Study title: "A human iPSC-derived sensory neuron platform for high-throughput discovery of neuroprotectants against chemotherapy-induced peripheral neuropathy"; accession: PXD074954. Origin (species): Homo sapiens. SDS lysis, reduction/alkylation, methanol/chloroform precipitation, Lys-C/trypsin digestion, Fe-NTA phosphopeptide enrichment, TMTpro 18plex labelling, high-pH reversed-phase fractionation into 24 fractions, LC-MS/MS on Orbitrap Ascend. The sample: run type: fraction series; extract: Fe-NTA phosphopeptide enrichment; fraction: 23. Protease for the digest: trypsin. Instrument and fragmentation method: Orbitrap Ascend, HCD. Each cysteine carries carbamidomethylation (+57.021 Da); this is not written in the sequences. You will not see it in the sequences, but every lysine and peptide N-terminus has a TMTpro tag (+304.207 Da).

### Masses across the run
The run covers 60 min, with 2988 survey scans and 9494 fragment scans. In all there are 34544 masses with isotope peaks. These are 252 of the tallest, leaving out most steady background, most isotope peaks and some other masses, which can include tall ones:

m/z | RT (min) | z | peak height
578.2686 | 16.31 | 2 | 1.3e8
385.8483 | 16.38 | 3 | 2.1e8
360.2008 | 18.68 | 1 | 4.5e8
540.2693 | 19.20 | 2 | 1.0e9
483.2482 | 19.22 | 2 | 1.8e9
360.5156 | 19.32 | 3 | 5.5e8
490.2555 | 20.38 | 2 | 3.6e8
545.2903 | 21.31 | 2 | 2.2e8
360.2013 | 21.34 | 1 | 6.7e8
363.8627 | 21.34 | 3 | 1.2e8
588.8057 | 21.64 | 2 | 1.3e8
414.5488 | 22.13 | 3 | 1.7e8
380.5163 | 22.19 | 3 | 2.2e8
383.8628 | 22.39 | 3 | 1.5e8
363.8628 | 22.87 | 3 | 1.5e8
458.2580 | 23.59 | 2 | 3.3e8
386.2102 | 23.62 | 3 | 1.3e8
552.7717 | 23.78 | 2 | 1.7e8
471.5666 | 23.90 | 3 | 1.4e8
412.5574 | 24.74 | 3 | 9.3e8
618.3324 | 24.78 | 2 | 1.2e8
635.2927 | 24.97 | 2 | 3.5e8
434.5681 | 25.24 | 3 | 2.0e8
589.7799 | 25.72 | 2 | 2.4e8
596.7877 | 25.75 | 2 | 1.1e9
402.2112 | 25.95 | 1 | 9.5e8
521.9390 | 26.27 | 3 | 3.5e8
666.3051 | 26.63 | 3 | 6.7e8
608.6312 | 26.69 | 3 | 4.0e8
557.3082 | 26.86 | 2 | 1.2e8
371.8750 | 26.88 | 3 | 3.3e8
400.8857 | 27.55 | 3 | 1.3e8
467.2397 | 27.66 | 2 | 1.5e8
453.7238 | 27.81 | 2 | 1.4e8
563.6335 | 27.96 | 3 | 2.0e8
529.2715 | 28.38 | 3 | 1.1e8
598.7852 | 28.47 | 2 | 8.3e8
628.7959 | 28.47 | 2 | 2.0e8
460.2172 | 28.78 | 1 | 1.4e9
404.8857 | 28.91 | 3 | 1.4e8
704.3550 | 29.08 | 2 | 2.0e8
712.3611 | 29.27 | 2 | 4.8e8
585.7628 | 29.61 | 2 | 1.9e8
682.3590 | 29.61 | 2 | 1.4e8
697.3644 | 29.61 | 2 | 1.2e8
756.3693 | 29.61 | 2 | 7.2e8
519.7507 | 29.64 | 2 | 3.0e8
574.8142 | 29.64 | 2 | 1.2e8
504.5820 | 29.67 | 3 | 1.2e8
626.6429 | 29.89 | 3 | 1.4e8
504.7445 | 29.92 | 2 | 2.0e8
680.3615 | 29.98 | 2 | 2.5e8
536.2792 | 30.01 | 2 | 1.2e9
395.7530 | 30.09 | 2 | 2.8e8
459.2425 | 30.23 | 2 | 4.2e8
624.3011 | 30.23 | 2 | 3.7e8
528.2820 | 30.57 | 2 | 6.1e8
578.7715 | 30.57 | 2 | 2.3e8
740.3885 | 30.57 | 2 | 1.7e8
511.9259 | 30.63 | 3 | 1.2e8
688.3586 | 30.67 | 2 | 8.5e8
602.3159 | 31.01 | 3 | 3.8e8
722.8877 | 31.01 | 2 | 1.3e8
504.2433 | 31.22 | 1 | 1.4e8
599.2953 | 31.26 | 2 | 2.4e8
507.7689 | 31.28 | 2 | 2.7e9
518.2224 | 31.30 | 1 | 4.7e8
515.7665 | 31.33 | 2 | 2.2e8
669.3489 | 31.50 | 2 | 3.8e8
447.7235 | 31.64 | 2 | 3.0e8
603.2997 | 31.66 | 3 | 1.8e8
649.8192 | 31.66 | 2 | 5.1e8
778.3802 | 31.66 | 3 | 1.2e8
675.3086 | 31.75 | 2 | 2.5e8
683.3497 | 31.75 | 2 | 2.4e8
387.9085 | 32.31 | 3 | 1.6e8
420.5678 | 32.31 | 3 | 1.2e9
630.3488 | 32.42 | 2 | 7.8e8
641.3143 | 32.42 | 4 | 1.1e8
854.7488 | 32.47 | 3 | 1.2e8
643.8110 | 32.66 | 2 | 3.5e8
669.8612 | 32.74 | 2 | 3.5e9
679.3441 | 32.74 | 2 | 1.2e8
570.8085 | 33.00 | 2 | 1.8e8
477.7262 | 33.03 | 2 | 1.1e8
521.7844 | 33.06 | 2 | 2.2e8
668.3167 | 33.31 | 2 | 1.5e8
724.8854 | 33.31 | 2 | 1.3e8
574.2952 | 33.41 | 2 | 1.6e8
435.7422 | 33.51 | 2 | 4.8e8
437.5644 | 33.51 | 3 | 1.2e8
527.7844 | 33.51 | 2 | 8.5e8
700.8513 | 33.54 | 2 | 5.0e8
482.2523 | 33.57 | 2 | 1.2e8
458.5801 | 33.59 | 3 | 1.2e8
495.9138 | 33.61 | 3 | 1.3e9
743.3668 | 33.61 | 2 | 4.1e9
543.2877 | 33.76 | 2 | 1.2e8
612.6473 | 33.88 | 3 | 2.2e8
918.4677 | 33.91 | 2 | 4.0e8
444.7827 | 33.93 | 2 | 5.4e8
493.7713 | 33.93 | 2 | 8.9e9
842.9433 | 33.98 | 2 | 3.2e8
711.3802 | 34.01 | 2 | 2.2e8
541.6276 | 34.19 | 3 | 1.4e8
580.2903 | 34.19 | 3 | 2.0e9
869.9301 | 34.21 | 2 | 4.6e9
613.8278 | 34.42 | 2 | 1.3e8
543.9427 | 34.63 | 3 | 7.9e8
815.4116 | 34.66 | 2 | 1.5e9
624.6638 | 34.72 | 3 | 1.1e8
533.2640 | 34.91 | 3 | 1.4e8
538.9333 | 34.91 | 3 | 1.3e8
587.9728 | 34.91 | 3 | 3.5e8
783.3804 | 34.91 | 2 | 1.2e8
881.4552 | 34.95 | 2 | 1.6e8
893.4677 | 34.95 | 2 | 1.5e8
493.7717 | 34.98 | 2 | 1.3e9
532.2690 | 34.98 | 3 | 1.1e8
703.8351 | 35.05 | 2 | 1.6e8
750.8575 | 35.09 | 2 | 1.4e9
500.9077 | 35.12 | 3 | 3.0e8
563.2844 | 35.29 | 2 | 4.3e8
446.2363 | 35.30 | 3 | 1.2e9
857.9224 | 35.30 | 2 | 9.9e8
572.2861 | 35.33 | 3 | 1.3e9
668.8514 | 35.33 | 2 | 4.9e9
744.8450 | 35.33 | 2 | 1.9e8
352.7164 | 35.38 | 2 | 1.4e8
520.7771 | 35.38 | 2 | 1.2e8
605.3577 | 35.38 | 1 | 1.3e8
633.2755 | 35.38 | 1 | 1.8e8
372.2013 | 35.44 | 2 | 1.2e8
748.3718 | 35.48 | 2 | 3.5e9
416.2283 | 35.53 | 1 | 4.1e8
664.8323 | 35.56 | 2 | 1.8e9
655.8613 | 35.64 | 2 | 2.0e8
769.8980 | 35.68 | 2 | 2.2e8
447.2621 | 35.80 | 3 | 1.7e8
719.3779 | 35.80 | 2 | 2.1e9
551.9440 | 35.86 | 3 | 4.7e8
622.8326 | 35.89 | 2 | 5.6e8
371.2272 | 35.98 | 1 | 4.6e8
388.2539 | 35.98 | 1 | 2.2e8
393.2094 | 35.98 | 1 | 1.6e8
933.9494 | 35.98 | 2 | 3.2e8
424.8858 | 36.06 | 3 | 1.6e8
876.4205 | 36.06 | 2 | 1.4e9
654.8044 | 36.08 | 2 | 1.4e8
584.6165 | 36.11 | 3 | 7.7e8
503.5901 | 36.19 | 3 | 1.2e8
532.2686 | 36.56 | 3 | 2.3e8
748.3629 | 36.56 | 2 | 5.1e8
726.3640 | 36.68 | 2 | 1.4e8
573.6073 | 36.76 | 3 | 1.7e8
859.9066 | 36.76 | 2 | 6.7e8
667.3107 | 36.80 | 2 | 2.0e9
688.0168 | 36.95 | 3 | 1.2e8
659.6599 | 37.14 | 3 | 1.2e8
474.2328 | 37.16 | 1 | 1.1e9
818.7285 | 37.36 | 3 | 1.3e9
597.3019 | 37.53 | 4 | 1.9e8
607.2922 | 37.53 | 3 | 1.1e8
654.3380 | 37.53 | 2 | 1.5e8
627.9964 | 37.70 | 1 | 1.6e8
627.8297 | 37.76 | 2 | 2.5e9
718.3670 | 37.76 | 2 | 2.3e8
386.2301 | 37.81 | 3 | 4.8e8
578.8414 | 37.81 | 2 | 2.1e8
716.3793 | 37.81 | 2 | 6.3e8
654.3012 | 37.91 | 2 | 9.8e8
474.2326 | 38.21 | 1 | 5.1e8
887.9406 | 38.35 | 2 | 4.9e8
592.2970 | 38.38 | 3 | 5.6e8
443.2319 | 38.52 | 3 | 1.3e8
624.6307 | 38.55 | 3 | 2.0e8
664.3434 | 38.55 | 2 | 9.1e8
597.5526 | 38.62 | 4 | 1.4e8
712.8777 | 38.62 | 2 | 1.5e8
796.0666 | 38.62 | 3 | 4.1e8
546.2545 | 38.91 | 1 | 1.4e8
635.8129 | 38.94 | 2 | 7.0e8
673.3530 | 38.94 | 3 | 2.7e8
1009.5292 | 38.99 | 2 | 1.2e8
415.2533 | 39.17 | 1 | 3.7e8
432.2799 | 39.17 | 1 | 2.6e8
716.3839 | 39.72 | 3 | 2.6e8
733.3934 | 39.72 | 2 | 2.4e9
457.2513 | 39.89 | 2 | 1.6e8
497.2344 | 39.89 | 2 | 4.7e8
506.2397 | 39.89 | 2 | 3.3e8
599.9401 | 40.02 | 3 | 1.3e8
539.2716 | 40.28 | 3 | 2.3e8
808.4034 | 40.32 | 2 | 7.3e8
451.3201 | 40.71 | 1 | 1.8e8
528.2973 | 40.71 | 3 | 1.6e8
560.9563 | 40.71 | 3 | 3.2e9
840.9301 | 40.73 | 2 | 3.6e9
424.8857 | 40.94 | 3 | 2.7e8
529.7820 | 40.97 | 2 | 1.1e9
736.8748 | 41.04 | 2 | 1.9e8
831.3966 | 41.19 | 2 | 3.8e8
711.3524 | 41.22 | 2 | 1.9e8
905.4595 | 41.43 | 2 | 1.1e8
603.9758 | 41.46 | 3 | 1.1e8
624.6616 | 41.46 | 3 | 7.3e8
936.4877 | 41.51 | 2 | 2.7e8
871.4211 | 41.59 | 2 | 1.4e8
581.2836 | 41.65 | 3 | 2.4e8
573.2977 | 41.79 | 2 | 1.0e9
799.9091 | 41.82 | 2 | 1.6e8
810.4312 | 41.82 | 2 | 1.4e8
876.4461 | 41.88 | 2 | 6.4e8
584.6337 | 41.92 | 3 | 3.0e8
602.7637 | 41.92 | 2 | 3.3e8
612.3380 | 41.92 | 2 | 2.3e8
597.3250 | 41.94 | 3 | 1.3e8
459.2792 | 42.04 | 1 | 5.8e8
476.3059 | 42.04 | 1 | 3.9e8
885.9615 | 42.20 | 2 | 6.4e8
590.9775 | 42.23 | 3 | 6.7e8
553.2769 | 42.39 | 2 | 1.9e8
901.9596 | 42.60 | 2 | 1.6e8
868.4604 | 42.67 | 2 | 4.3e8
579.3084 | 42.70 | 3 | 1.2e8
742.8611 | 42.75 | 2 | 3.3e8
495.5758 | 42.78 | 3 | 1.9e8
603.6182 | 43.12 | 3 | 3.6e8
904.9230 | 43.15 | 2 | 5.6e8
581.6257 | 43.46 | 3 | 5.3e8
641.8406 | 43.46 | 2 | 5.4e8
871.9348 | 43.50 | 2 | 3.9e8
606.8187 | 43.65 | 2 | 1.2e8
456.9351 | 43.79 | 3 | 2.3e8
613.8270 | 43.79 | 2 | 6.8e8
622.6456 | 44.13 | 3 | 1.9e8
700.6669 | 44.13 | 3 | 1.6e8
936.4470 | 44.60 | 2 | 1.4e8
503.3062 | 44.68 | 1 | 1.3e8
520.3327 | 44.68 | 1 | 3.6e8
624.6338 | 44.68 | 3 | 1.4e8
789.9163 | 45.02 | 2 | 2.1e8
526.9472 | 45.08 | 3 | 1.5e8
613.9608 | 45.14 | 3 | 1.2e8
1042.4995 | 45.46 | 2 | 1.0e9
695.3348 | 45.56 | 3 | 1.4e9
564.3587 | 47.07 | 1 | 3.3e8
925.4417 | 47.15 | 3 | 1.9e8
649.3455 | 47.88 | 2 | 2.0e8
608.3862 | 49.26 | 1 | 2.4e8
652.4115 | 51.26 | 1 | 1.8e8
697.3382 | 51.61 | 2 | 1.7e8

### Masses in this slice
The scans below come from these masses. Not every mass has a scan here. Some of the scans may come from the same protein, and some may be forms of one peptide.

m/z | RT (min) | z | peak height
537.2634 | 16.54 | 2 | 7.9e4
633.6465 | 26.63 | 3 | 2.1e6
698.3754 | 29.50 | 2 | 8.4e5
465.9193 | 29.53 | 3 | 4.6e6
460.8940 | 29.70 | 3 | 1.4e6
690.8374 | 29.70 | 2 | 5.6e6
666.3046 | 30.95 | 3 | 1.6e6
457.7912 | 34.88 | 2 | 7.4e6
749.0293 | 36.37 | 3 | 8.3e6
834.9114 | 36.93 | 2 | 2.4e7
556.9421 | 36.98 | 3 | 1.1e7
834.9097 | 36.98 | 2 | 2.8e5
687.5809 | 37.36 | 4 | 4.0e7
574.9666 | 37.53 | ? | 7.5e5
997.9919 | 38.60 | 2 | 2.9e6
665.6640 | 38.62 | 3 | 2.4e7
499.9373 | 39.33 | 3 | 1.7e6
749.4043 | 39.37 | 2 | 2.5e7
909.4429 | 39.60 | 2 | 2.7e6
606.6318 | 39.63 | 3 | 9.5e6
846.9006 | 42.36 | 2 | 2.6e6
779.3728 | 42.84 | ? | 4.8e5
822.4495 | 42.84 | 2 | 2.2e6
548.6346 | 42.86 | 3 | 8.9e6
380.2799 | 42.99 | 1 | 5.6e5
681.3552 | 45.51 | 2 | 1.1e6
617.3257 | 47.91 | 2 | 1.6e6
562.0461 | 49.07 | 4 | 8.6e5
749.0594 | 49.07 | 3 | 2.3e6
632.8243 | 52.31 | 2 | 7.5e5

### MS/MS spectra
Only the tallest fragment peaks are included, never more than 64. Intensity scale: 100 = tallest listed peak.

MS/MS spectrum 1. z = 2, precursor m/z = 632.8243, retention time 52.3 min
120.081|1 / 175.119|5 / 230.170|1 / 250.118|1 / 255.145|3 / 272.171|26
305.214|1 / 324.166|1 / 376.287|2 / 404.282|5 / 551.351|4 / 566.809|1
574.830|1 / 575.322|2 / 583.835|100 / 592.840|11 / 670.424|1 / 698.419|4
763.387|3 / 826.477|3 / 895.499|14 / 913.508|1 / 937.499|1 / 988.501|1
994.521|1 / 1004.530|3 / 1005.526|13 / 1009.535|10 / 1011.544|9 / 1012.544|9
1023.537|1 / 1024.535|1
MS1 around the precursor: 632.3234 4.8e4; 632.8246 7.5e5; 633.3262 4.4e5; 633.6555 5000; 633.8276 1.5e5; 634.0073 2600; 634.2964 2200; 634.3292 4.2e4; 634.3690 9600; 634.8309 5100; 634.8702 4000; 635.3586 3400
Proposed sequence: VFFQS[+79.9663]PR (99%)
Marked peaks: 120.081 (F immonium); 175.119 (y1); 255.145 (y2-17); 272.171 (y2); 305.214 (whole tag); 376.287 (a1); 404.282 (b1); 551.351 (b2); 583.835 (parent-98^2+); 670.424 (a3); 698.419 (b3); 763.387 (y6-98); 826.477 (b4); 895.499 (b5-98)

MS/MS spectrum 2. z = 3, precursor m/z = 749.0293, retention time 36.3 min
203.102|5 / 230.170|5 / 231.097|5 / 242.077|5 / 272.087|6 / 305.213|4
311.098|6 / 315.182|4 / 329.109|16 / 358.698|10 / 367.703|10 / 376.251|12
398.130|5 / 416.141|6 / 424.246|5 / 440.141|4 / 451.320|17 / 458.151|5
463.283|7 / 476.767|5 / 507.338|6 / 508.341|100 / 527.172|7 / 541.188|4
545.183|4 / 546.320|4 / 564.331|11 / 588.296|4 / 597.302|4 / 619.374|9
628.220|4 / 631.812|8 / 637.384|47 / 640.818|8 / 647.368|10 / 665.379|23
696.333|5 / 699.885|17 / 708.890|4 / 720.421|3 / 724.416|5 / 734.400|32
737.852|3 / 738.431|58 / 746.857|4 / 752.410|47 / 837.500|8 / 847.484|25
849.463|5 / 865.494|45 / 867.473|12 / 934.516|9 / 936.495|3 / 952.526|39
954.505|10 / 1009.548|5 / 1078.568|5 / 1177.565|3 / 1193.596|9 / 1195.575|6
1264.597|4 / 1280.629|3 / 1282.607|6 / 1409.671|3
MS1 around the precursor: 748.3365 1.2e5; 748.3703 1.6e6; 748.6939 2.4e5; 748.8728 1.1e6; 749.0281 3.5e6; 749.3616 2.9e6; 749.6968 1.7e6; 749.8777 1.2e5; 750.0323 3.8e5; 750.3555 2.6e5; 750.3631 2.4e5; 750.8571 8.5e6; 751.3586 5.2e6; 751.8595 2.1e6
Proposed sequence: ASTTSLSGS[+79.9663]DSETEGK (99%)
Marked peaks: 203.102 (internal TT); 231.097 (internal ET); 305.213 (whole tag); 376.251 (b1); 451.320 (y1); 463.283 (b2); 508.341 (y2); 546.320 (b3-18); 564.331 (b3); 619.374 (y3-18); 637.384 (y3); 647.368 (b4-18); 665.379 (b4); 720.421 (y4-18); 724.416 (a5); 734.400 (b5-18); 738.431 (y4); 752.410 (b5); 837.500 (a6); 847.484 (b6-18); 849.463 (y5-18); 865.494 (b6); 867.473 (y5); 934.516 (b7-18); 936.495 (y6-18); 952.526 (b7); 954.505 (y6); 1009.548 (b8); 1078.568 (b9-98); 1193.596 (b10-98); 1195.575 (y9-98); 1280.629 (b11-98); 1282.607 (y10-98); 1409.671 (b12-98)

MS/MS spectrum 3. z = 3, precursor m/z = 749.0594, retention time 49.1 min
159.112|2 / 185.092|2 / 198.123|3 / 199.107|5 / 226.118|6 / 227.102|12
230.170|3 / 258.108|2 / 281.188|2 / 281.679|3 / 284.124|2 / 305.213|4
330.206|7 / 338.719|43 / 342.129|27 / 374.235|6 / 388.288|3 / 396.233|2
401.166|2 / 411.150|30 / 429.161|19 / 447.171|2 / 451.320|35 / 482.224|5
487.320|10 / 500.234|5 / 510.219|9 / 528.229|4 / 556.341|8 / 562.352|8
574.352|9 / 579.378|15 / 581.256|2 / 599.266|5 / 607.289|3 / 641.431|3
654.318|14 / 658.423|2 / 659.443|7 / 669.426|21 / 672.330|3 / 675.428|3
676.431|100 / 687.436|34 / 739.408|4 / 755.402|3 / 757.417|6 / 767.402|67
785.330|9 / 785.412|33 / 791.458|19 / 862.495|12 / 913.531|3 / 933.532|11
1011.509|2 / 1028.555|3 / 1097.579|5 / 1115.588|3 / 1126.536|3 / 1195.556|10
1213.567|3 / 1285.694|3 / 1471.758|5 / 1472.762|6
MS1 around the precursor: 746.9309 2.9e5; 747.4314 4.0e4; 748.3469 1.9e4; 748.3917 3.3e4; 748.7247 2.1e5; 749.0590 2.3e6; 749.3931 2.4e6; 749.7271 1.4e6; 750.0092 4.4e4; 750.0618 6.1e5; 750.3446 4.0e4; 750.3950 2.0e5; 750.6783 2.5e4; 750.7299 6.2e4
Proposed sequence: S[+79.9663]LSIPEDSVAADPQK (99%)
Marked peaks: 198.123 (internal PQ-28); 199.107 (internal PE-28); 226.118 (internal PQ); 227.102 (internal PE); 258.108 (internal AAD); 281.679 (y2-17^2+); 284.124 (internal ADP); 305.213 (whole tag); 330.206 (y3-17^2+); 338.719 (y3^2+); 342.129 (internal PED); 396.233 (y4^2+); 429.161 (internal PEDS); 451.320 (y1); 487.320 (b2-98); 528.229 (internal PEDSV); 562.352 (y2-17); 574.352 (b3-98); 579.378 (y2); 599.266 (internal PEDSVA); 654.318 (b3-18); 658.423 (y3-18); 672.330 (b3); 676.431 (y3); 687.436 (b4-98); 757.417 (a4); 767.402 (b4-18); 785.412 (b4); 791.458 (y4); 862.495 (y5); 913.531 (b6-98); 933.532 (y6); 1011.509 (b6); 1028.555 (b7-98); 1115.588 (b8-98); 1126.536 (b7); 1195.556 (b8-18); 1213.567 (b8); 1285.694 (b10-98); 1471.758 (b12-98); 1472.762 (b12-98 M+1)

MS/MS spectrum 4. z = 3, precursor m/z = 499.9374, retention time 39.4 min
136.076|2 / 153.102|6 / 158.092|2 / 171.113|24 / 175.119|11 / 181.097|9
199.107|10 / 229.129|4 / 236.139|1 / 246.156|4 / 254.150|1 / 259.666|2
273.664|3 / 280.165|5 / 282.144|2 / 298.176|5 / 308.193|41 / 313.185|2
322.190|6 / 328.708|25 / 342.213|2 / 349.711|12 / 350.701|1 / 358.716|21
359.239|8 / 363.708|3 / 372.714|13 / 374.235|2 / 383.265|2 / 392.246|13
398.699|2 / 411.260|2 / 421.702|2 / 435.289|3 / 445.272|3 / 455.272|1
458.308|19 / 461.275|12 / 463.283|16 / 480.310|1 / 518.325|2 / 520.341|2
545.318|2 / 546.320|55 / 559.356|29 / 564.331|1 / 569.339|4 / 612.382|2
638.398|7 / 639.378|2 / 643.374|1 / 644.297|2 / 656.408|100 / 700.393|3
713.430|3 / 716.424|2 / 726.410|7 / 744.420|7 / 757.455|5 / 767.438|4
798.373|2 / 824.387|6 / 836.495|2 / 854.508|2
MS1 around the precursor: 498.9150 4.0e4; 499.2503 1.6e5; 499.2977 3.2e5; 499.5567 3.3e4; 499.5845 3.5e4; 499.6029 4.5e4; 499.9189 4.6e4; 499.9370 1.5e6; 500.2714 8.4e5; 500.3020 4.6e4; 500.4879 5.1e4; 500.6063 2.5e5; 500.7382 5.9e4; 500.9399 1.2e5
Proposed sequence: SAT[+79.9663]PTPTVIAR (99%)
Marked peaks: 158.092 (y1-17); 171.113 (internal PT-28); 175.119 (y1); 181.097 (internal PT-18); 199.107 (internal PT); 229.129 (y2-17); 246.156 (y2); 280.165 (internal PTV-18); 298.176 (internal PTV); 328.708 (y6^2+); 342.213 (y3-17); 359.239 (y3); 392.246 (b1); 411.260 (internal PTVI); 435.289 (a2); 445.272 (b2-18); 458.308 (y4); 463.283 (b2); 546.320 (b3-98); 559.356 (y5); 638.398 (y6-18); 639.378 (y6-17); 643.374 (b4-98); 644.297 (b3); 656.408 (y6); 744.420 (b5-98); 757.455 (y7); 824.387 (b5-18); 836.495 (y8-18); 854.508 (y8)

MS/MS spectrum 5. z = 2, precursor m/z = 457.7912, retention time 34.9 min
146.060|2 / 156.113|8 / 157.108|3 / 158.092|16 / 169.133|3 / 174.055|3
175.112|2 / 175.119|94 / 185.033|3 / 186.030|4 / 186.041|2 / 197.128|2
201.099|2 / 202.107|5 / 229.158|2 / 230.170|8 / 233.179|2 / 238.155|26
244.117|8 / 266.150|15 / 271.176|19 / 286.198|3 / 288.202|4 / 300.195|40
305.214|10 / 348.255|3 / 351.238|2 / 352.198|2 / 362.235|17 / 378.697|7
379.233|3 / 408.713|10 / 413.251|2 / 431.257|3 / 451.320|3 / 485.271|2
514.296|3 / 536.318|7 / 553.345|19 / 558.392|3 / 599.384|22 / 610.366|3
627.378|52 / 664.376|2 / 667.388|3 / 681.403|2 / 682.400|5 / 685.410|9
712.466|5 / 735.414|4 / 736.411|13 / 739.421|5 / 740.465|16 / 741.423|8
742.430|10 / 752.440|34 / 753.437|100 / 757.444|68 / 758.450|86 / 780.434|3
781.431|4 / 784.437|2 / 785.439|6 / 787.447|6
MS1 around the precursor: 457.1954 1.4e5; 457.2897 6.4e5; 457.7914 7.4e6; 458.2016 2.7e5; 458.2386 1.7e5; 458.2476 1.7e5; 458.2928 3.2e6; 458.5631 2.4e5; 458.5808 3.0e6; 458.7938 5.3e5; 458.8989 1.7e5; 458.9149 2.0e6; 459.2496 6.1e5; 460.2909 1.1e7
Proposed sequence: unassigned

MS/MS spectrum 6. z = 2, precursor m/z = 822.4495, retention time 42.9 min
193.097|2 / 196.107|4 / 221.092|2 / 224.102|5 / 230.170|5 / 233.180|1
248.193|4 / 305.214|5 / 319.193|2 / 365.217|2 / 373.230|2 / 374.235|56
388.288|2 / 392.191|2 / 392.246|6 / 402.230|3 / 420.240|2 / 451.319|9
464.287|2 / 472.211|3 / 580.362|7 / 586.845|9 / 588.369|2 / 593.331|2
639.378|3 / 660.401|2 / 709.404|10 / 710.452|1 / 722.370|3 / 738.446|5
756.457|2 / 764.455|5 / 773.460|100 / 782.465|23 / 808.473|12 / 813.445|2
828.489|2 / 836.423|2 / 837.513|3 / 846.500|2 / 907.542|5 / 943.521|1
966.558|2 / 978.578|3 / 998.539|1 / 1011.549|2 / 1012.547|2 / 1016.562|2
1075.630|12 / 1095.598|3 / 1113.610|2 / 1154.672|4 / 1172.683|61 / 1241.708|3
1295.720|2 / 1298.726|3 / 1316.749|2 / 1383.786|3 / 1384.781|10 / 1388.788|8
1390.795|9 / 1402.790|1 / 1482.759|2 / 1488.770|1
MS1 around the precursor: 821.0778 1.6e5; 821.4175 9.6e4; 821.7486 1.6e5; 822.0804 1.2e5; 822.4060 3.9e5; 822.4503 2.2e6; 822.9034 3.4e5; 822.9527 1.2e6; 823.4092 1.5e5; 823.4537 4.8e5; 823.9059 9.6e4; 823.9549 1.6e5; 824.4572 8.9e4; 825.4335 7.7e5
Proposed sequence: S[+79.9663]PPAVVEEK (99%)
Marked peaks: 305.214 (whole tag); 365.217 (internal PPAV); 451.319 (y1); 464.287 (internal PPAVV); 472.211 (b1); 580.362 (y2); 586.845 (y8^2+); 593.331 (internal PPAVVE); 639.378 (b4-98); 709.404 (y3); 738.446 (b5-98); 773.460 (parent-98^2+); 808.473 (y4); 813.445 (parent-18^2+); 836.423 (b5); 837.513 (b6-98); 907.542 (y5); 966.558 (b7-98); 978.578 (y6); 1075.630 (y7); 1095.598 (b8-98); 1154.672 (y8-18); 1172.683 (y8)

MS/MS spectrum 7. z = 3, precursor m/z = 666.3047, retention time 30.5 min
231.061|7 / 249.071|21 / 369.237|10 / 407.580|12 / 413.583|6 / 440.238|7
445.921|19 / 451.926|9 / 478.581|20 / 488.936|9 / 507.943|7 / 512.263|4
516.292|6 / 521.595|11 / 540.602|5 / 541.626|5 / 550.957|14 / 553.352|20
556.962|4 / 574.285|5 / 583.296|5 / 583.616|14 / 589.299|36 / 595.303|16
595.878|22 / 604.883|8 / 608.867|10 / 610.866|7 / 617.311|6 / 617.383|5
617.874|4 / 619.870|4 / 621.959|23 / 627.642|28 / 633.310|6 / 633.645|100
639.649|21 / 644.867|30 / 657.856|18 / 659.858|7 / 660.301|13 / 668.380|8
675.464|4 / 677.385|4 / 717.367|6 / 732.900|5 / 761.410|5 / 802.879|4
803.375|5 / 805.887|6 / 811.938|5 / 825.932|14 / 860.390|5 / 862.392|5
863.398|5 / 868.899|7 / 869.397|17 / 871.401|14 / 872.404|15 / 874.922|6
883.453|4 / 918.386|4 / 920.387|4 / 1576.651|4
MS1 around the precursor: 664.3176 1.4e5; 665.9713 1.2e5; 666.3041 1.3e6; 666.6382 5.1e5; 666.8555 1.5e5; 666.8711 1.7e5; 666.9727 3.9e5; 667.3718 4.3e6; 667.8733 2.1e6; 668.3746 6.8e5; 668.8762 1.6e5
Proposed sequence: KRET[+79.9663]DDEGEDD (99%)
Marked peaks: 231.061 (y2-18); 249.071 (y2); 553.352 (b4-98^2+); 610.866 (b5-98^2+); 633.645 (parent-98^3+); 659.858 (b5^2+); 660.301 (parent-18^3+); 668.380 (b6-98^2+); 717.367 (b6^2+); 732.900 (b7-98^2+); 761.410 (b8-98^2+); 825.932 (b9-98^2+); 874.922 (b9^2+); 883.453 (b10-98^2+)

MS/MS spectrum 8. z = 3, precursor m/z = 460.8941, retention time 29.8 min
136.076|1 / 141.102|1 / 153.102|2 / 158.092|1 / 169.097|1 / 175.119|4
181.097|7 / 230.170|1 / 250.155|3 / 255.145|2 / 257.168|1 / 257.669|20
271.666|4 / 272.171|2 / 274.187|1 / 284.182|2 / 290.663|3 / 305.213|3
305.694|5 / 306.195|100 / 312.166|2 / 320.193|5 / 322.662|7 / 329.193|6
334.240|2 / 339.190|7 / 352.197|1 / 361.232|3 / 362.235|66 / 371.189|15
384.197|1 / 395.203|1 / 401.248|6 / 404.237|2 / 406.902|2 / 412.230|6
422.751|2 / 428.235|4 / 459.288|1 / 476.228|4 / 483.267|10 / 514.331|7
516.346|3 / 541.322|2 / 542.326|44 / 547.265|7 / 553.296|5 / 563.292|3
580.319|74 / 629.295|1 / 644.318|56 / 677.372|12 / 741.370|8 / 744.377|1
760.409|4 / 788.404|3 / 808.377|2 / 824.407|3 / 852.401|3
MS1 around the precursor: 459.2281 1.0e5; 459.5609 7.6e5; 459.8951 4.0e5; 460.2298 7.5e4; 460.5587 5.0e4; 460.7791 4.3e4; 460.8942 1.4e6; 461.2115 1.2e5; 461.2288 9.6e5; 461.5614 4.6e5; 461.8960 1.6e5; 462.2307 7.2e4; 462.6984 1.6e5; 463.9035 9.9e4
Proposed sequence: GPT[+79.9663]PPAM[+15.9949]GPR (99%)
Marked peaks: 141.102 (internal PA-28); 158.092 (y1-17); 169.097 (internal PA); 175.119 (y1); 255.145 (y2-17); 272.171 (y2); 290.663 (y6-64^2+); 305.213 (whole tag); 312.166 (y3-17); 322.662 (y6^2+); 329.193 (y3); 334.240 (a1); 339.190 (y7-64^2+); 362.235 (b1); 371.189 (y7^2+); 412.230 (y4-64); 428.235 (parent-98^3+); 459.288 (b2); 476.228 (y4); 483.267 (y5-64); 542.326 (b3-98); 547.265 (y5); 580.319 (y6-64); 644.318 (y6); 677.372 (y7-64); 741.370 (y7); 824.407 (y8-98)

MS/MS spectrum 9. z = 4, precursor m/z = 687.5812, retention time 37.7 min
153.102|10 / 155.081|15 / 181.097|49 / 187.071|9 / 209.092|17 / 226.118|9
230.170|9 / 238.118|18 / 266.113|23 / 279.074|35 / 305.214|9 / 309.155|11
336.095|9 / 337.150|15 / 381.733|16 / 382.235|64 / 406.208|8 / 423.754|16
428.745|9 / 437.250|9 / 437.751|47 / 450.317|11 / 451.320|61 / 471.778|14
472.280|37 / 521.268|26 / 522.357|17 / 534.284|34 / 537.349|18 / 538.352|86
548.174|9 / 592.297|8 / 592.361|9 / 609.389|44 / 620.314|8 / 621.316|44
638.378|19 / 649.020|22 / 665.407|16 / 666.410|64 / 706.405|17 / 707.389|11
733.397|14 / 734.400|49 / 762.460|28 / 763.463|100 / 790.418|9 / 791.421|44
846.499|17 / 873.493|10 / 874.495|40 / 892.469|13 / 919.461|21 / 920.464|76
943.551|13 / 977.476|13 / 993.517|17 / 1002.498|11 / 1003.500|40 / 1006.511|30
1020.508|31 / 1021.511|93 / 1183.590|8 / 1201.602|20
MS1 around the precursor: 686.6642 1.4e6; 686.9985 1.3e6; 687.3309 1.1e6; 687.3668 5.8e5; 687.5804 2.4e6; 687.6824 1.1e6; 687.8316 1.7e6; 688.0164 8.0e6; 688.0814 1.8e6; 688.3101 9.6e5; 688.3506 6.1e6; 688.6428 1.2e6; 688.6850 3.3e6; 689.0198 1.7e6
Proposed sequence: SLSDNGQPGT[+79.9663]PDPADSGGTSAK (55%); alternatively SLSDNGQPGTPDPADS[+79.9663]GGTSAK (25%); alternatively SLSDNGQPGTPDPADSGGT[+79.9663]SAK (5%)
Positional isomers that this scan does not fully resolve.
Marked peaks for the first candidate: 305.214 (whole tag); 451.320 (y1); 522.357 (y2); 592.361 (b3); 609.389 (y3); 707.389 (b4); 1006.511 (b7)

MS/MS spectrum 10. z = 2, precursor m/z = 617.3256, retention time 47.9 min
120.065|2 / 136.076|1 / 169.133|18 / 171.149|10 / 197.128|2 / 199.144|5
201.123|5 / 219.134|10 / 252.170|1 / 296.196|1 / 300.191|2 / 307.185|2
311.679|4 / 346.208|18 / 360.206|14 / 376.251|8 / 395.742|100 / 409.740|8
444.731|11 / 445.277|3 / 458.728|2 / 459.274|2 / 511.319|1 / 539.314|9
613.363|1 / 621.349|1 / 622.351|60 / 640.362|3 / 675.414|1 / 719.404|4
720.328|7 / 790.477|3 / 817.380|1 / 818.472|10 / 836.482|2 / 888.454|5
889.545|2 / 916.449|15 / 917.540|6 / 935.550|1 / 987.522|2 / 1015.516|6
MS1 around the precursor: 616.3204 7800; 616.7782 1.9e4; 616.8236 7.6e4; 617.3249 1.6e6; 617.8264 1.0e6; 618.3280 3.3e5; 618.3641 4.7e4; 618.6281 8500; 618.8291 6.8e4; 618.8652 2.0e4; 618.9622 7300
Proposed sequence: AYT[+79.9663]PVVVT (99%)
Marked peaks: 120.065 (y1); 136.076 (Y immonium); 201.123 (y2-18); 219.134 (y2); 296.196 (internal PVV); 300.191 (y3-18); 376.251 (b1); 511.319 (a2); 539.314 (b2); 622.351 (b3-98); 719.404 (b4-98); 720.328 (b3); 817.380 (b4); 818.472 (b5-98); 888.454 (a5); 916.449 (b5); 917.540 (b6-98); 987.522 (a6); 1015.516 (b6)

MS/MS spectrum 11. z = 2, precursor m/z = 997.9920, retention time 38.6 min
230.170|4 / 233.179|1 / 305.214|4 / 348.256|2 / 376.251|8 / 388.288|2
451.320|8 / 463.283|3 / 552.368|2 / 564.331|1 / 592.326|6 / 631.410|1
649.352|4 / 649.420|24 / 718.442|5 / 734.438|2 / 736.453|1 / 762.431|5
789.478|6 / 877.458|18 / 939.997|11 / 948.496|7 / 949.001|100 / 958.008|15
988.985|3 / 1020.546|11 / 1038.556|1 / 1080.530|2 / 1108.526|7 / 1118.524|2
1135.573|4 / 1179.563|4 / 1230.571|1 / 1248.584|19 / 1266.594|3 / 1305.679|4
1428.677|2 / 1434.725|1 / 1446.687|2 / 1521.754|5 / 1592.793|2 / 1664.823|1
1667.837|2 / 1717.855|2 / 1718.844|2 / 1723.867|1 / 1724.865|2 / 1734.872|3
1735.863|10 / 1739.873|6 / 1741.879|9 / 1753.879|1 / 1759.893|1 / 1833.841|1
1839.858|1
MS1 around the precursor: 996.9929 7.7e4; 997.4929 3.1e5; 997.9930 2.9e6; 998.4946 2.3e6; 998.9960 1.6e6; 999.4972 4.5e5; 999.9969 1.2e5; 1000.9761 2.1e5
Proposed sequence: ASEGLDACAS[+79.9663]PTK (99%)
Marked peaks: 305.214 (whole tag); 348.256 (a1); 376.251 (b1); 451.320 (y1); 463.283 (b2); 552.368 (y2); 564.331 (a3); 592.326 (b3); 631.410 (y3-18); 649.352 (b4); 649.420 (y3); 718.442 (y4-98); 734.438 (a5); 762.431 (b5); 789.478 (y5-98); 877.458 (b6); 948.496 (b7); 949.001 (parent-98^2+); 988.985 (parent-18^2+); 1020.546 (y7-98); 1080.530 (a8); 1108.526 (b8); 1118.524 (y7); 1135.573 (y8-98); 1179.563 (b9); 1248.584 (b10-98); 1305.679 (y10-98); 1434.725 (y11-98); 1446.687 (b12-98); 1521.754 (y12-98)

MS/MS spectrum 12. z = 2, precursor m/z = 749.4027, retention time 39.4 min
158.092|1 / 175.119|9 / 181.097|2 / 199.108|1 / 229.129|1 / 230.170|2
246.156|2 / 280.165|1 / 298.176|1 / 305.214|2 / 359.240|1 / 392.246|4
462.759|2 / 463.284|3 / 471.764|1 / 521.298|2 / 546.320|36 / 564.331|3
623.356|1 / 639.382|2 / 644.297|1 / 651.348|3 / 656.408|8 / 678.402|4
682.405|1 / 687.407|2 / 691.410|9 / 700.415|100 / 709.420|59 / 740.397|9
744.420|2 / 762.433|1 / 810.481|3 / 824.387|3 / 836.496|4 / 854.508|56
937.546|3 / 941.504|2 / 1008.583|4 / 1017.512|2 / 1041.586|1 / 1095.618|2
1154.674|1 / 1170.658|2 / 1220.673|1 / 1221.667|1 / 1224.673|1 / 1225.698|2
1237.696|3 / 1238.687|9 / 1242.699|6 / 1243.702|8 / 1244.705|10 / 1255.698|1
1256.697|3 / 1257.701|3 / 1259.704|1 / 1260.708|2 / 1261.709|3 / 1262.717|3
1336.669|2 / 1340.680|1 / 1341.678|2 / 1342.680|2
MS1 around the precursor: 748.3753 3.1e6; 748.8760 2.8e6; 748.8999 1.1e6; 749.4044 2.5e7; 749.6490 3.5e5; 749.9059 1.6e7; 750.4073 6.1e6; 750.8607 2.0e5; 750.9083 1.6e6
Same neutral mass as scan 4, in a different charge state and at about the same time. Recurring here: that scan's b1, b2, b3, y1, y2, y3, y6 and y8.
Proposed sequence: SAT[+79.9663]PTPTVIAR (99%)
Marked peaks: 158.092 (y1-17); 175.119 (y1); 181.097 (internal PT-18); 199.108 (internal PT); 229.129 (y2-17); 246.156 (y2); 280.165 (internal PTV-18); 298.176 (internal PTV); 305.214 (whole tag); 359.240 (y3); 392.246 (b1); 463.284 (b2); 546.320 (b3-98); 639.382 (y6-17); 644.297 (b3); 656.408 (y6); 700.415 (parent-98^2+); 740.397 (parent-18^2+); 744.420 (b5-98); 824.387 (b5-18); 836.496 (y8-18); 854.508 (y8); 937.546 (y9-98); 1008.583 (y10-98); 1017.512 (y9-18); 1041.586 (b8-98); 1154.674 (b9-98)

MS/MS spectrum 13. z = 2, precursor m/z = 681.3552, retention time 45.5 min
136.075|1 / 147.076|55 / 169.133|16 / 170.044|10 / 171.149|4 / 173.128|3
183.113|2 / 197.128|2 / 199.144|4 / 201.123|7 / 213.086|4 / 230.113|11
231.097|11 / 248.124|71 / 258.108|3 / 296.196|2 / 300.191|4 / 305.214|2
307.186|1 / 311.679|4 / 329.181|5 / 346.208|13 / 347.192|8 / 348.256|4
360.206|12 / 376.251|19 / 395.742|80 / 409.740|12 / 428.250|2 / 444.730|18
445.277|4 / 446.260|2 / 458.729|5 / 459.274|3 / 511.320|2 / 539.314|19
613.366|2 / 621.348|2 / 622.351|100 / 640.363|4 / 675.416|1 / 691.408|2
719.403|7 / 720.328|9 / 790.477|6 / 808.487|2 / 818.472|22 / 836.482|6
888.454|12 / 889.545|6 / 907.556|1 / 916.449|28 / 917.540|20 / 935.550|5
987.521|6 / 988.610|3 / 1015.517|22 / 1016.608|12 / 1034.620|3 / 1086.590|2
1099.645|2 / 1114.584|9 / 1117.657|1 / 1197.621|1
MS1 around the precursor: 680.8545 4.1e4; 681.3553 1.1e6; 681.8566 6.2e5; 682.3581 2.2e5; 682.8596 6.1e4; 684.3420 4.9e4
Relative to scan 10, the neutral mass is about 128.06 Da heavier. Recurring here: scan 10's b1, b2, b3, b5 and b6. Shifted by that mass: scan 10's y1 to 248.124 (y2 here), y2 to 347.192 (y3 here).
Proposed sequence: AYT[+79.9663]PVVVTQ (99%)
Marked peaks: 136.075 (Y immonium); 147.076 (y1); 169.133 (internal PV-28); 171.149 (internal VV-28); 173.128 (internal VT-28); 183.113 (internal VT-18); 197.128 (internal PV); 199.144 (internal VV); 201.123 (internal VT); 230.113 (y2-18); 231.097 (y2-17); 248.124 (y2); 296.196 (internal PVV); 300.191 (internal VVT); 305.214 (whole tag); 329.181 (y3-18); 347.192 (y3); 348.256 (a1); 376.251 (b1); 428.250 (y4-18); 446.260 (y4); 511.320 (a2); 539.314 (b2); 622.351 (b3-98); 719.403 (b4-98); 720.328 (b3); 818.472 (b5-98); 888.454 (a5); 916.449 (b5); 917.540 (b6-98); 987.521 (a6); 1015.517 (b6); 1016.608 (b7-98); 1086.590 (a7); 1114.584 (b7); 1117.657 (b8-98); 1197.621 (b8-18)

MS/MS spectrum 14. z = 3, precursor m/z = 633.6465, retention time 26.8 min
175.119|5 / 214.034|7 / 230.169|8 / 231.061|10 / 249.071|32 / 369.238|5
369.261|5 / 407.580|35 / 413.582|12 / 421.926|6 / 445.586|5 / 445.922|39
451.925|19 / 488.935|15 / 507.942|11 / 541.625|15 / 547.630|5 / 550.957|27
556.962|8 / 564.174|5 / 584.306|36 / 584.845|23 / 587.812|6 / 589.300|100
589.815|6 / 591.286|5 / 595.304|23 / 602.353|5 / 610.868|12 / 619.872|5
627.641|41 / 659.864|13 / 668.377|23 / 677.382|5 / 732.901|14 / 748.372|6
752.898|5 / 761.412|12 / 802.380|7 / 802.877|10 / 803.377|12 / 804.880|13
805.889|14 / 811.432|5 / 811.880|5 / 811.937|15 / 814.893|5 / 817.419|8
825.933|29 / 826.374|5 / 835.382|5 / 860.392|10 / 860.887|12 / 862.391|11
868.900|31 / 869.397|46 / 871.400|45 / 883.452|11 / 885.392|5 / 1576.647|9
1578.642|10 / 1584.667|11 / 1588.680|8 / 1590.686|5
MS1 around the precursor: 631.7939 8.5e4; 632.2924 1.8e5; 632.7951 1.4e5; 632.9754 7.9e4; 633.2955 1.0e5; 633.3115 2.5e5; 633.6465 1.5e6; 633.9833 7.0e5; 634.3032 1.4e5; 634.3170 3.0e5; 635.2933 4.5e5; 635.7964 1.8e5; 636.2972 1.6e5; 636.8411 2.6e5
Relative to scan 7, this peptide measures about 97.97 Da lighter. The peaks in common include that scan's y2. Shifted by that mass, divided by the ion's charge: that scan's b5^2+ to 610.868, b6^2+ to 668.377, b9^2+ to 825.933.
Proposed sequence: KRET[-18.0106]DDEGEDD (55%); alternatively KRETDD[-18.0106]EGEDD (10%); alternatively KRETD[-18.0106]DEGEDD (10%); alternatively KRE[-18.0106]TDDEGEDD (10%)
Positional isomers that this scan does not fully resolve.
Marked peaks for the first candidate: 231.061 (y2-18); 249.071 (y2); 369.261 (b1^2+); 564.174 (y5); 602.353 (b5-17^2+); 610.868 (b5^2+); 627.641 (parent-18^3+); 659.864 (b6-17^2+); 668.377 (b6^2+); 732.901 (b7^2+); 752.898 (b8-17^2+); 761.412 (b8^2+); 817.419 (b9-17^2+); 825.933 (b9^2+); 883.452 (b10^2+)

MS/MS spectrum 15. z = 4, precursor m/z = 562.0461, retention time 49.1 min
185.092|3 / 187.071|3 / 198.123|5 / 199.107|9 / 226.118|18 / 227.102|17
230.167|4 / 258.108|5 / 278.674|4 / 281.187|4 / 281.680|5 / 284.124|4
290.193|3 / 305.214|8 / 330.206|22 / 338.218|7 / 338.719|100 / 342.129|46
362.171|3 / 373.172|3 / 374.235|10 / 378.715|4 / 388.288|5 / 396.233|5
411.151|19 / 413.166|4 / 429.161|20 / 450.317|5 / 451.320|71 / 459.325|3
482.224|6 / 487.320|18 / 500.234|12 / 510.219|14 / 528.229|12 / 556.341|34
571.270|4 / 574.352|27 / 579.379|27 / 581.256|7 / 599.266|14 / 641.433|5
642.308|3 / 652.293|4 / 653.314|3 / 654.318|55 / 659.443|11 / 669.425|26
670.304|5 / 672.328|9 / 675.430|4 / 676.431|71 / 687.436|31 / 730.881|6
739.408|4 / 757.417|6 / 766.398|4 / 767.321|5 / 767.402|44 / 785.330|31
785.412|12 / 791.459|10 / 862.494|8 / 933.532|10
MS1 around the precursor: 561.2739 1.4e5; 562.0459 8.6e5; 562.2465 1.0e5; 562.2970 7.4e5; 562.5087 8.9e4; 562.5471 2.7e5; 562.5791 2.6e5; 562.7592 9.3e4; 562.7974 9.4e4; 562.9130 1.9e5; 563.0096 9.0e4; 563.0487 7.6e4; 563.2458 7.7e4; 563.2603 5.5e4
The same neutral mass as scan 3, in a different charge state and at about the same time. Recurring here: scan 3's y1, y2, y3, y3^2+, y4, y4^2+, y5 and y6.
Proposed sequence: S[+79.9663]LSIPEDSVAADPQK (98%)
Marked peaks: 187.071 (internal AD); 198.123 (internal PQ-28); 199.107 (internal PE-28); 226.118 (internal PQ); 227.102 (internal PE); 258.108 (internal AAD); 281.680 (y2-17^2+); 284.124 (internal ADP); 290.193 (y2^2+); 305.214 (whole tag); 330.206 (y3-17^2+); 338.719 (y3^2+); 342.129 (internal PED); 373.172 (internal DSVA); 396.233 (y4^2+); 429.161 (internal PEDS); 451.320 (y1); 487.320 (b2-98); 528.229 (internal PEDSV); 574.352 (b3-98); 579.379 (y2); 599.266 (internal PEDSVA); 654.318 (b3-18); 672.328 (b3); 676.431 (y3); 687.436 (b4-98); 730.881 (y11^2+); 757.417 (a4); 767.402 (b4-18); 785.412 (b4); 791.459 (y4); 862.494 (y5); 933.532 (y6)

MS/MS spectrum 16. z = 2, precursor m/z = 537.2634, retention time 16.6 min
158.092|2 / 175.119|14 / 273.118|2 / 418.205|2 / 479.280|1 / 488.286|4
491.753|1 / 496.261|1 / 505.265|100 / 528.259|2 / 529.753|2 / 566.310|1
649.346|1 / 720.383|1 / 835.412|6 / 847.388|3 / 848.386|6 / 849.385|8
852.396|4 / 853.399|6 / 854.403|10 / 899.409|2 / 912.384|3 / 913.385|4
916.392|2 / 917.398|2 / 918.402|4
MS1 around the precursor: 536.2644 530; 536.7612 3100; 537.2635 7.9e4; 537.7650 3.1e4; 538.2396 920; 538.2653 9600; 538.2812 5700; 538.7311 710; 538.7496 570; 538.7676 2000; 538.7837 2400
Proposed sequence: SSSM[+15.9949]ADR (90%)
Marked peaks: 158.092 (y1-17); 175.119 (y1); 273.118 (y2-17); 479.280 (b2); 505.265 (parent-64^2+); 528.259 (parent-18^2+); 566.310 (b3); 649.346 (b4-64); 720.383 (b5-64); 835.412 (b6-64); 899.409 (b6)

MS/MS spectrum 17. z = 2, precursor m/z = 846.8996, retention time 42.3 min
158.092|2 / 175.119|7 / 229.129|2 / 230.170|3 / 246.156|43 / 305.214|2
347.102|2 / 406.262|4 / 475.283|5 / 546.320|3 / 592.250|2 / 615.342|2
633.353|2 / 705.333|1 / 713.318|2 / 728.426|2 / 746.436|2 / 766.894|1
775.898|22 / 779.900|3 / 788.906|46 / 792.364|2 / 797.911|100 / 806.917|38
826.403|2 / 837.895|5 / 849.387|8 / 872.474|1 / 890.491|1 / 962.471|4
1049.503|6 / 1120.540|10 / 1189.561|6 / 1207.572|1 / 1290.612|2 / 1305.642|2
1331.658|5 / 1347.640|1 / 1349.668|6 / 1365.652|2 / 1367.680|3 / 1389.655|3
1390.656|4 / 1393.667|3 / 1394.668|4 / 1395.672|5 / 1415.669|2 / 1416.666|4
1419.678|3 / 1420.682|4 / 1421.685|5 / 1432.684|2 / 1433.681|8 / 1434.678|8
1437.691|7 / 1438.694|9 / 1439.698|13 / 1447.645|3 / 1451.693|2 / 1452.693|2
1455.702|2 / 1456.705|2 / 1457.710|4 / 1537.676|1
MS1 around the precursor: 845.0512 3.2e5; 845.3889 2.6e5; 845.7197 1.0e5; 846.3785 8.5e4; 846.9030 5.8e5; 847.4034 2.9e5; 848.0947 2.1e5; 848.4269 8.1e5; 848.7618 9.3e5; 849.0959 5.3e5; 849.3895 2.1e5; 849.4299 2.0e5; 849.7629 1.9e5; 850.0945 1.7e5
Proposed sequence: TS[+79.9663]ASIGSLCADAR (95%)
Marked peaks: 158.092 (y1-17); 175.119 (y1); 229.129 (y2-17); 246.156 (y2); 305.214 (whole tag); 347.102 (internal CAD); 406.262 (b1); 475.283 (b2-98); 546.320 (b3-98); 592.250 (y5); 633.353 (b4-98); 705.333 (y6); 713.318 (b4-18); 746.436 (b5-98); 792.364 (y7); 797.911 (parent-98^2+); 826.403 (b5-18); 837.895 (parent-18^2+); 849.387 (y8); 890.491 (b7-98); 962.471 (y9); 1049.503 (y10); 1120.540 (y11); 1189.561 (y12-98); 1349.668 (b11-98); 1447.645 (b11)

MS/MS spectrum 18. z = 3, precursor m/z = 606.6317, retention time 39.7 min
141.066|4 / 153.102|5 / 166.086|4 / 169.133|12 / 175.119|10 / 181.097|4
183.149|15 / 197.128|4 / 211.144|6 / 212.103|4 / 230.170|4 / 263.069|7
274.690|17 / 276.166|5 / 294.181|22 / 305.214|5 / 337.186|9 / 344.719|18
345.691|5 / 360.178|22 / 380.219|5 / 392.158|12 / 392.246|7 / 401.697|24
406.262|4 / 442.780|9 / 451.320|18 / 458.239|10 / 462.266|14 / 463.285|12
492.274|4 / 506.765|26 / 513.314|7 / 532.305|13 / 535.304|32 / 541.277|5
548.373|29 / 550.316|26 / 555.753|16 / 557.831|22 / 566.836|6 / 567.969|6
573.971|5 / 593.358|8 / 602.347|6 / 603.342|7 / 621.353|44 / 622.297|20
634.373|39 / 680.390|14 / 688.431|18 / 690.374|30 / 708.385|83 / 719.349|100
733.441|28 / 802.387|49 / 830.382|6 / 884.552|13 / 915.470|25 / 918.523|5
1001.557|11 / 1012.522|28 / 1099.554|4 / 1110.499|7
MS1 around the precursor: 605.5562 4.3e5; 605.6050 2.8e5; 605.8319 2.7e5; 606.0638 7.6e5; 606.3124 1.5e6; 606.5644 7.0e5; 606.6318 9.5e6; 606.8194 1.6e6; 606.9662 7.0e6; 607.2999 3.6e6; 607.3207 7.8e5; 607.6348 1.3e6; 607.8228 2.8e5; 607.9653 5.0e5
Proposed sequence: SASASPLT[+79.9663]PCSVTR (99%)
Marked peaks: 175.119 (y1); 183.149 (internal PL-28); 211.144 (internal PL); 276.166 (y2); 305.214 (whole tag); 360.178 (y6^2+); 392.158 (internal PLT[+79.9663]); 392.246 (b1); 401.697 (y7-98^2+); 458.239 (y8-98^2+); 462.266 (y4); 463.285 (b2); 506.765 (y9-98^2+); 532.305 (b3-18); 550.316 (b3); 555.753 (y9^2+); 573.971 (parent-98^3+); 593.358 (a4); 603.342 (b4-18); 621.353 (b4); 622.297 (y5); 680.390 (a5); 690.374 (b5-18); 708.385 (b5); 719.349 (y6); 802.387 (y7-98); 915.470 (y8-98); 918.523 (b7); 1001.557 (b8-98); 1012.522 (y9-98); 1110.499 (y9)

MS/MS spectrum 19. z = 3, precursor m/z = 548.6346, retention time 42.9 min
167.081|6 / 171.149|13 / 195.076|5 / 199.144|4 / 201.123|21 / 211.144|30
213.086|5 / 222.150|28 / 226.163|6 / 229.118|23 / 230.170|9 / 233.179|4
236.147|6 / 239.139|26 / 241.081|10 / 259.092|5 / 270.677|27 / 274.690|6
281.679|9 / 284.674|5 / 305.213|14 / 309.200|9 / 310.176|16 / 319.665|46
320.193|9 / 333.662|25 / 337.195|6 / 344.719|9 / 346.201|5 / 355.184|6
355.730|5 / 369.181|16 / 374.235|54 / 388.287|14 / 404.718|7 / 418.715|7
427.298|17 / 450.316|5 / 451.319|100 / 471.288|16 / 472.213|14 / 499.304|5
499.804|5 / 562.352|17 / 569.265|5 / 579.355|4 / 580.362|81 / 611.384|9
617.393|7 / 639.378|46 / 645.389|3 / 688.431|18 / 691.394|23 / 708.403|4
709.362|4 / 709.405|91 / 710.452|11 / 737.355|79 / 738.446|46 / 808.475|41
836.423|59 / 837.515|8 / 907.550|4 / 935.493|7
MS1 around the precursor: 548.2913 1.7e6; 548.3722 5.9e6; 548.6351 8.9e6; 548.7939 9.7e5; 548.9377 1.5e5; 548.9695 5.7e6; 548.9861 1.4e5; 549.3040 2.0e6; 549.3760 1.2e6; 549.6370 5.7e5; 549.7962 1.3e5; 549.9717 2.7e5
The same neutral mass as scan 6, in a different charge state and at about the same time. Recurring here: scan 6's b1, b5, y1, y2, y3, y4 and y5.
Proposed sequence: S[+79.9663]PPAVVEEK (99%)
Marked peaks: 171.149 (internal VV-28); 199.144 (internal VV); 201.123 (internal VE-28); 226.163 (y1^2+); 229.118 (internal VE); 241.081 (internal EE-18); 259.092 (internal EE); 281.679 (y2-18^2+); 305.213 (whole tag); 346.201 (y3-18^2+); 451.319 (y1); 471.288 (b2-98); 472.213 (b1); 562.352 (y2-18); 569.265 (b2); 580.362 (y2); 639.378 (b4-98); 691.394 (y3-18); 709.362 (a4); 709.405 (y3); 737.355 (b4); 738.446 (b5-98); 808.475 (y4); 836.423 (b5); 837.515 (b6-98); 907.550 (y5); 935.493 (b6)

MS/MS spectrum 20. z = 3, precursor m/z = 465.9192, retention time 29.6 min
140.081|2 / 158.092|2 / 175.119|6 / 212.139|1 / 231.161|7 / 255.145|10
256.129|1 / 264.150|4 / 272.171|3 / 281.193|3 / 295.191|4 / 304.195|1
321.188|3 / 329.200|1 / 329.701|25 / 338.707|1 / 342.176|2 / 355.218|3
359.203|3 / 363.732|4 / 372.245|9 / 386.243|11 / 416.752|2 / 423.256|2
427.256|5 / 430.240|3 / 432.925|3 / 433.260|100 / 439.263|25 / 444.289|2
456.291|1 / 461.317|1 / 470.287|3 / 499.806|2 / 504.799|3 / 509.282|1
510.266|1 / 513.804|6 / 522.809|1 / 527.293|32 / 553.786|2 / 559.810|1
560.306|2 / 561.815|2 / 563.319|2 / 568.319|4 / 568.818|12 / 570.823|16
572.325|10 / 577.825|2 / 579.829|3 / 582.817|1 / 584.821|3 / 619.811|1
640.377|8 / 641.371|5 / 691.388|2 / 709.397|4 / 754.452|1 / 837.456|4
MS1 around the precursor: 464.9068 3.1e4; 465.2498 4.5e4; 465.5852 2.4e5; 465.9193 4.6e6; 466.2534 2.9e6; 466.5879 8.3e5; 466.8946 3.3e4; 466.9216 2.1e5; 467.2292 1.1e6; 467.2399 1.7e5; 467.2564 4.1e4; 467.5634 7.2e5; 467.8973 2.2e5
Proposed sequence: RQS[+79.9663]LPASPR (99%)
Marked peaks: 158.092 (y1-17); 175.119 (y1); 231.161 (b1^2+); 255.145 (y2-17); 256.129 (internal PAS); 264.150 (y5^2+); 272.171 (y2); 295.191 (b2^2+); 329.701 (b3-98^2+); 342.176 (y3-17); 359.203 (y3); 386.243 (b4-98^2+); 430.240 (y4); 433.260 (parent-98^3+); 461.317 (b1); 470.287 (b6-98^2+); 509.282 (y5-18); 510.266 (y5-17); 513.804 (b7-98^2+); 527.293 (y5); 553.786 (b7-18^2+); 640.377 (y6); 709.397 (y7-98); 837.456 (y8-98)

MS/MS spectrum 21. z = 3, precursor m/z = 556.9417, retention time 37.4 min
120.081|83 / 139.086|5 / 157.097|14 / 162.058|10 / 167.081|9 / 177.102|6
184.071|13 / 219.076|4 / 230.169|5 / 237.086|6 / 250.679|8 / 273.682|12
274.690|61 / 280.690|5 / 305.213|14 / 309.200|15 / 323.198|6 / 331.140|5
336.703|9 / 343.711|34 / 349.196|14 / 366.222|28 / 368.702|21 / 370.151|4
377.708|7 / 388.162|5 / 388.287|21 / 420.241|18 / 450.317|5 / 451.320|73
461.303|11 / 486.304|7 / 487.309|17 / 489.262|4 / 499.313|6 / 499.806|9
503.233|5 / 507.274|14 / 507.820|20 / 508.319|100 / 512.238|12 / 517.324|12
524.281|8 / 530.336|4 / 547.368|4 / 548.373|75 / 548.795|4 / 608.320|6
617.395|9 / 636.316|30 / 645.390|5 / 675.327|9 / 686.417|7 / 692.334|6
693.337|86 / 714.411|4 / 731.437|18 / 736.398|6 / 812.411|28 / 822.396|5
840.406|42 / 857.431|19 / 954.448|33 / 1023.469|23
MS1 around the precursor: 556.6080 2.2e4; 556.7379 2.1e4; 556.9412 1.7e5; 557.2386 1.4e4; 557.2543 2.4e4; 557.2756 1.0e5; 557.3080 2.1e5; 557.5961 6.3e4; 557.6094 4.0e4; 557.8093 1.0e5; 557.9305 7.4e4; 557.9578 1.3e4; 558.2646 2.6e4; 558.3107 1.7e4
Proposed sequence: DSEGFNS[+79.9663]PK (99%)
Marked peaks: 120.081 (F immonium); 274.690 (y2^2+); 305.213 (whole tag); 309.200 (y3-98^2+); 366.222 (y4-98^2+); 420.241 (b1); 451.320 (y1); 489.262 (b2-18); 507.274 (b2); 524.281 (parent-98^3+); 548.373 (y2); 608.320 (a3); 617.395 (y3-98); 636.316 (b3); 675.327 (b4-18); 693.337 (b4); 731.437 (y4-98); 812.411 (a5); 822.396 (b5-18); 840.406 (b5); 954.448 (b6); 1023.469 (b7-98)

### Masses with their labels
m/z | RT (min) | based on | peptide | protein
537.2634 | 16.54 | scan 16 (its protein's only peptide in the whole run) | SSSM[+15.9949]ADR | BAG2 (rests on one peptide)
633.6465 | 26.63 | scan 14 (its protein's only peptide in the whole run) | KRET[-18.0106]DDEGEDD (site uncertain) | ANP32B (rests on one peptide)
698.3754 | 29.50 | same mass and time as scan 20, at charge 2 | RQS[+79.9663]LPASPR | MAP7D1
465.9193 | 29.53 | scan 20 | RQS[+79.9663]LPASPR | MAP7D1
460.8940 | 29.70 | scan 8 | GPT[+79.9663]PPAM[+15.9949]GPR | MAP7D1
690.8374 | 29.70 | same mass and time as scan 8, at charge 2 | GPT[+79.9663]PPAM[+15.9949]GPR | MAP7D1
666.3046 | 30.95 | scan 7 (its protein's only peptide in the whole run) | KRET[+79.9663]DDEGEDD | ANP32B (rests on one peptide)
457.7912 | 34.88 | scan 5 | unknown | -
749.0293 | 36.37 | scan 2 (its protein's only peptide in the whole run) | ASTTSLSGS[+79.9663]DSETEGK | CMTR1 (rests on one peptide)
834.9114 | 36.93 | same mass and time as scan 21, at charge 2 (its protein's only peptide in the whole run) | DSEGFNS[+79.9663]PK | CCP110 (rests on one peptide)
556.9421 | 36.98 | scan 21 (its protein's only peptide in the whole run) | DSEGFNS[+79.9663]PK | CCP110 (rests on one peptide)
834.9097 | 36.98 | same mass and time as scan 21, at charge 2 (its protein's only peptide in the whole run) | DSEGFNS[+79.9663]PK | CCP110 (rests on one peptide)
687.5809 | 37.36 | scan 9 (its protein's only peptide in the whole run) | SLSDNGQPGT[+79.9663]PDPADSGGTSAK (site uncertain) | UTP20 (rests on one peptide)
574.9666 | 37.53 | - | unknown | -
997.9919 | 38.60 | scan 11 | ASEGLDACAS[+79.9663]PTK | ZNF516
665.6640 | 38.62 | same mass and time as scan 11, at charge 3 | ASEGLDACAS[+79.9663]PTK | ZNF516
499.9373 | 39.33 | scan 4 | SAT[+79.9663]PTPTVIAR | ZNF516
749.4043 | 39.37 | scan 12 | SAT[+79.9663]PTPTVIAR | ZNF516
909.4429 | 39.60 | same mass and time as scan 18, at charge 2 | SASASPLT[+79.9663]PCSVTR | MAP7D1
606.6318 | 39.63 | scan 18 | SASASPLT[+79.9663]PCSVTR | MAP7D1
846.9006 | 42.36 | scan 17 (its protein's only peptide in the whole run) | TS[+79.9663]ASIGSLCADAR | PLP1 (rests on one peptide)
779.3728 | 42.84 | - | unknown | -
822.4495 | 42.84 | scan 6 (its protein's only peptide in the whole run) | S[+79.9663]PPAVVEEK | ZNF618 (rests on one peptide)
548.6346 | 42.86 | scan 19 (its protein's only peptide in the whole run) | S[+79.9663]PPAVVEEK | ZNF618 (rests on one peptide)
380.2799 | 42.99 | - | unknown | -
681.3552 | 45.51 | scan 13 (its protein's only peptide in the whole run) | AYT[+79.9663]PVVVTQ | CDK11A (rests on one peptide)
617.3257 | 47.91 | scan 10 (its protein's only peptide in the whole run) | AYT[+79.9663]PVVVT | CDK11A (or a close relative) (rests on one peptide)
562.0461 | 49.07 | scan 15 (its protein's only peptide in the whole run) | S[+79.9663]LSIPEDSVAADPQK | SPATA13 (rests on one peptide)
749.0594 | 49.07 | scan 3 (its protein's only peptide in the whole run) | S[+79.9663]LSIPEDSVAADPQK | SPATA13 (rests on one peptide)
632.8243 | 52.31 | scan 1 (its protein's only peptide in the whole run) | VFFQS[+79.9663]PR | PPP1R14C (rests on one peptide)

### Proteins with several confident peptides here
- Scans 4, 11 and 12: 2 peptides of Zinc finger protein 516 (ZNF516, Q92618). These scans cover residues 107-119 and 928-938 of its 1163 residues.
- Scans 8, 18 and 20: 3 peptides of MAP7 domain-containing protein 1 (MAP7D1, Q3KQU3). These scans cover residues 95-104, 364-377 and 440-448 of its 841 residues.
- Scans 10 and 13: 2 peptides of Cyclin-dependent kinase 11A (CDK11A, Q9UQ88). These scans cover residues 581-589 of its 783 residues. 1 of the peptides could also come from a close relative.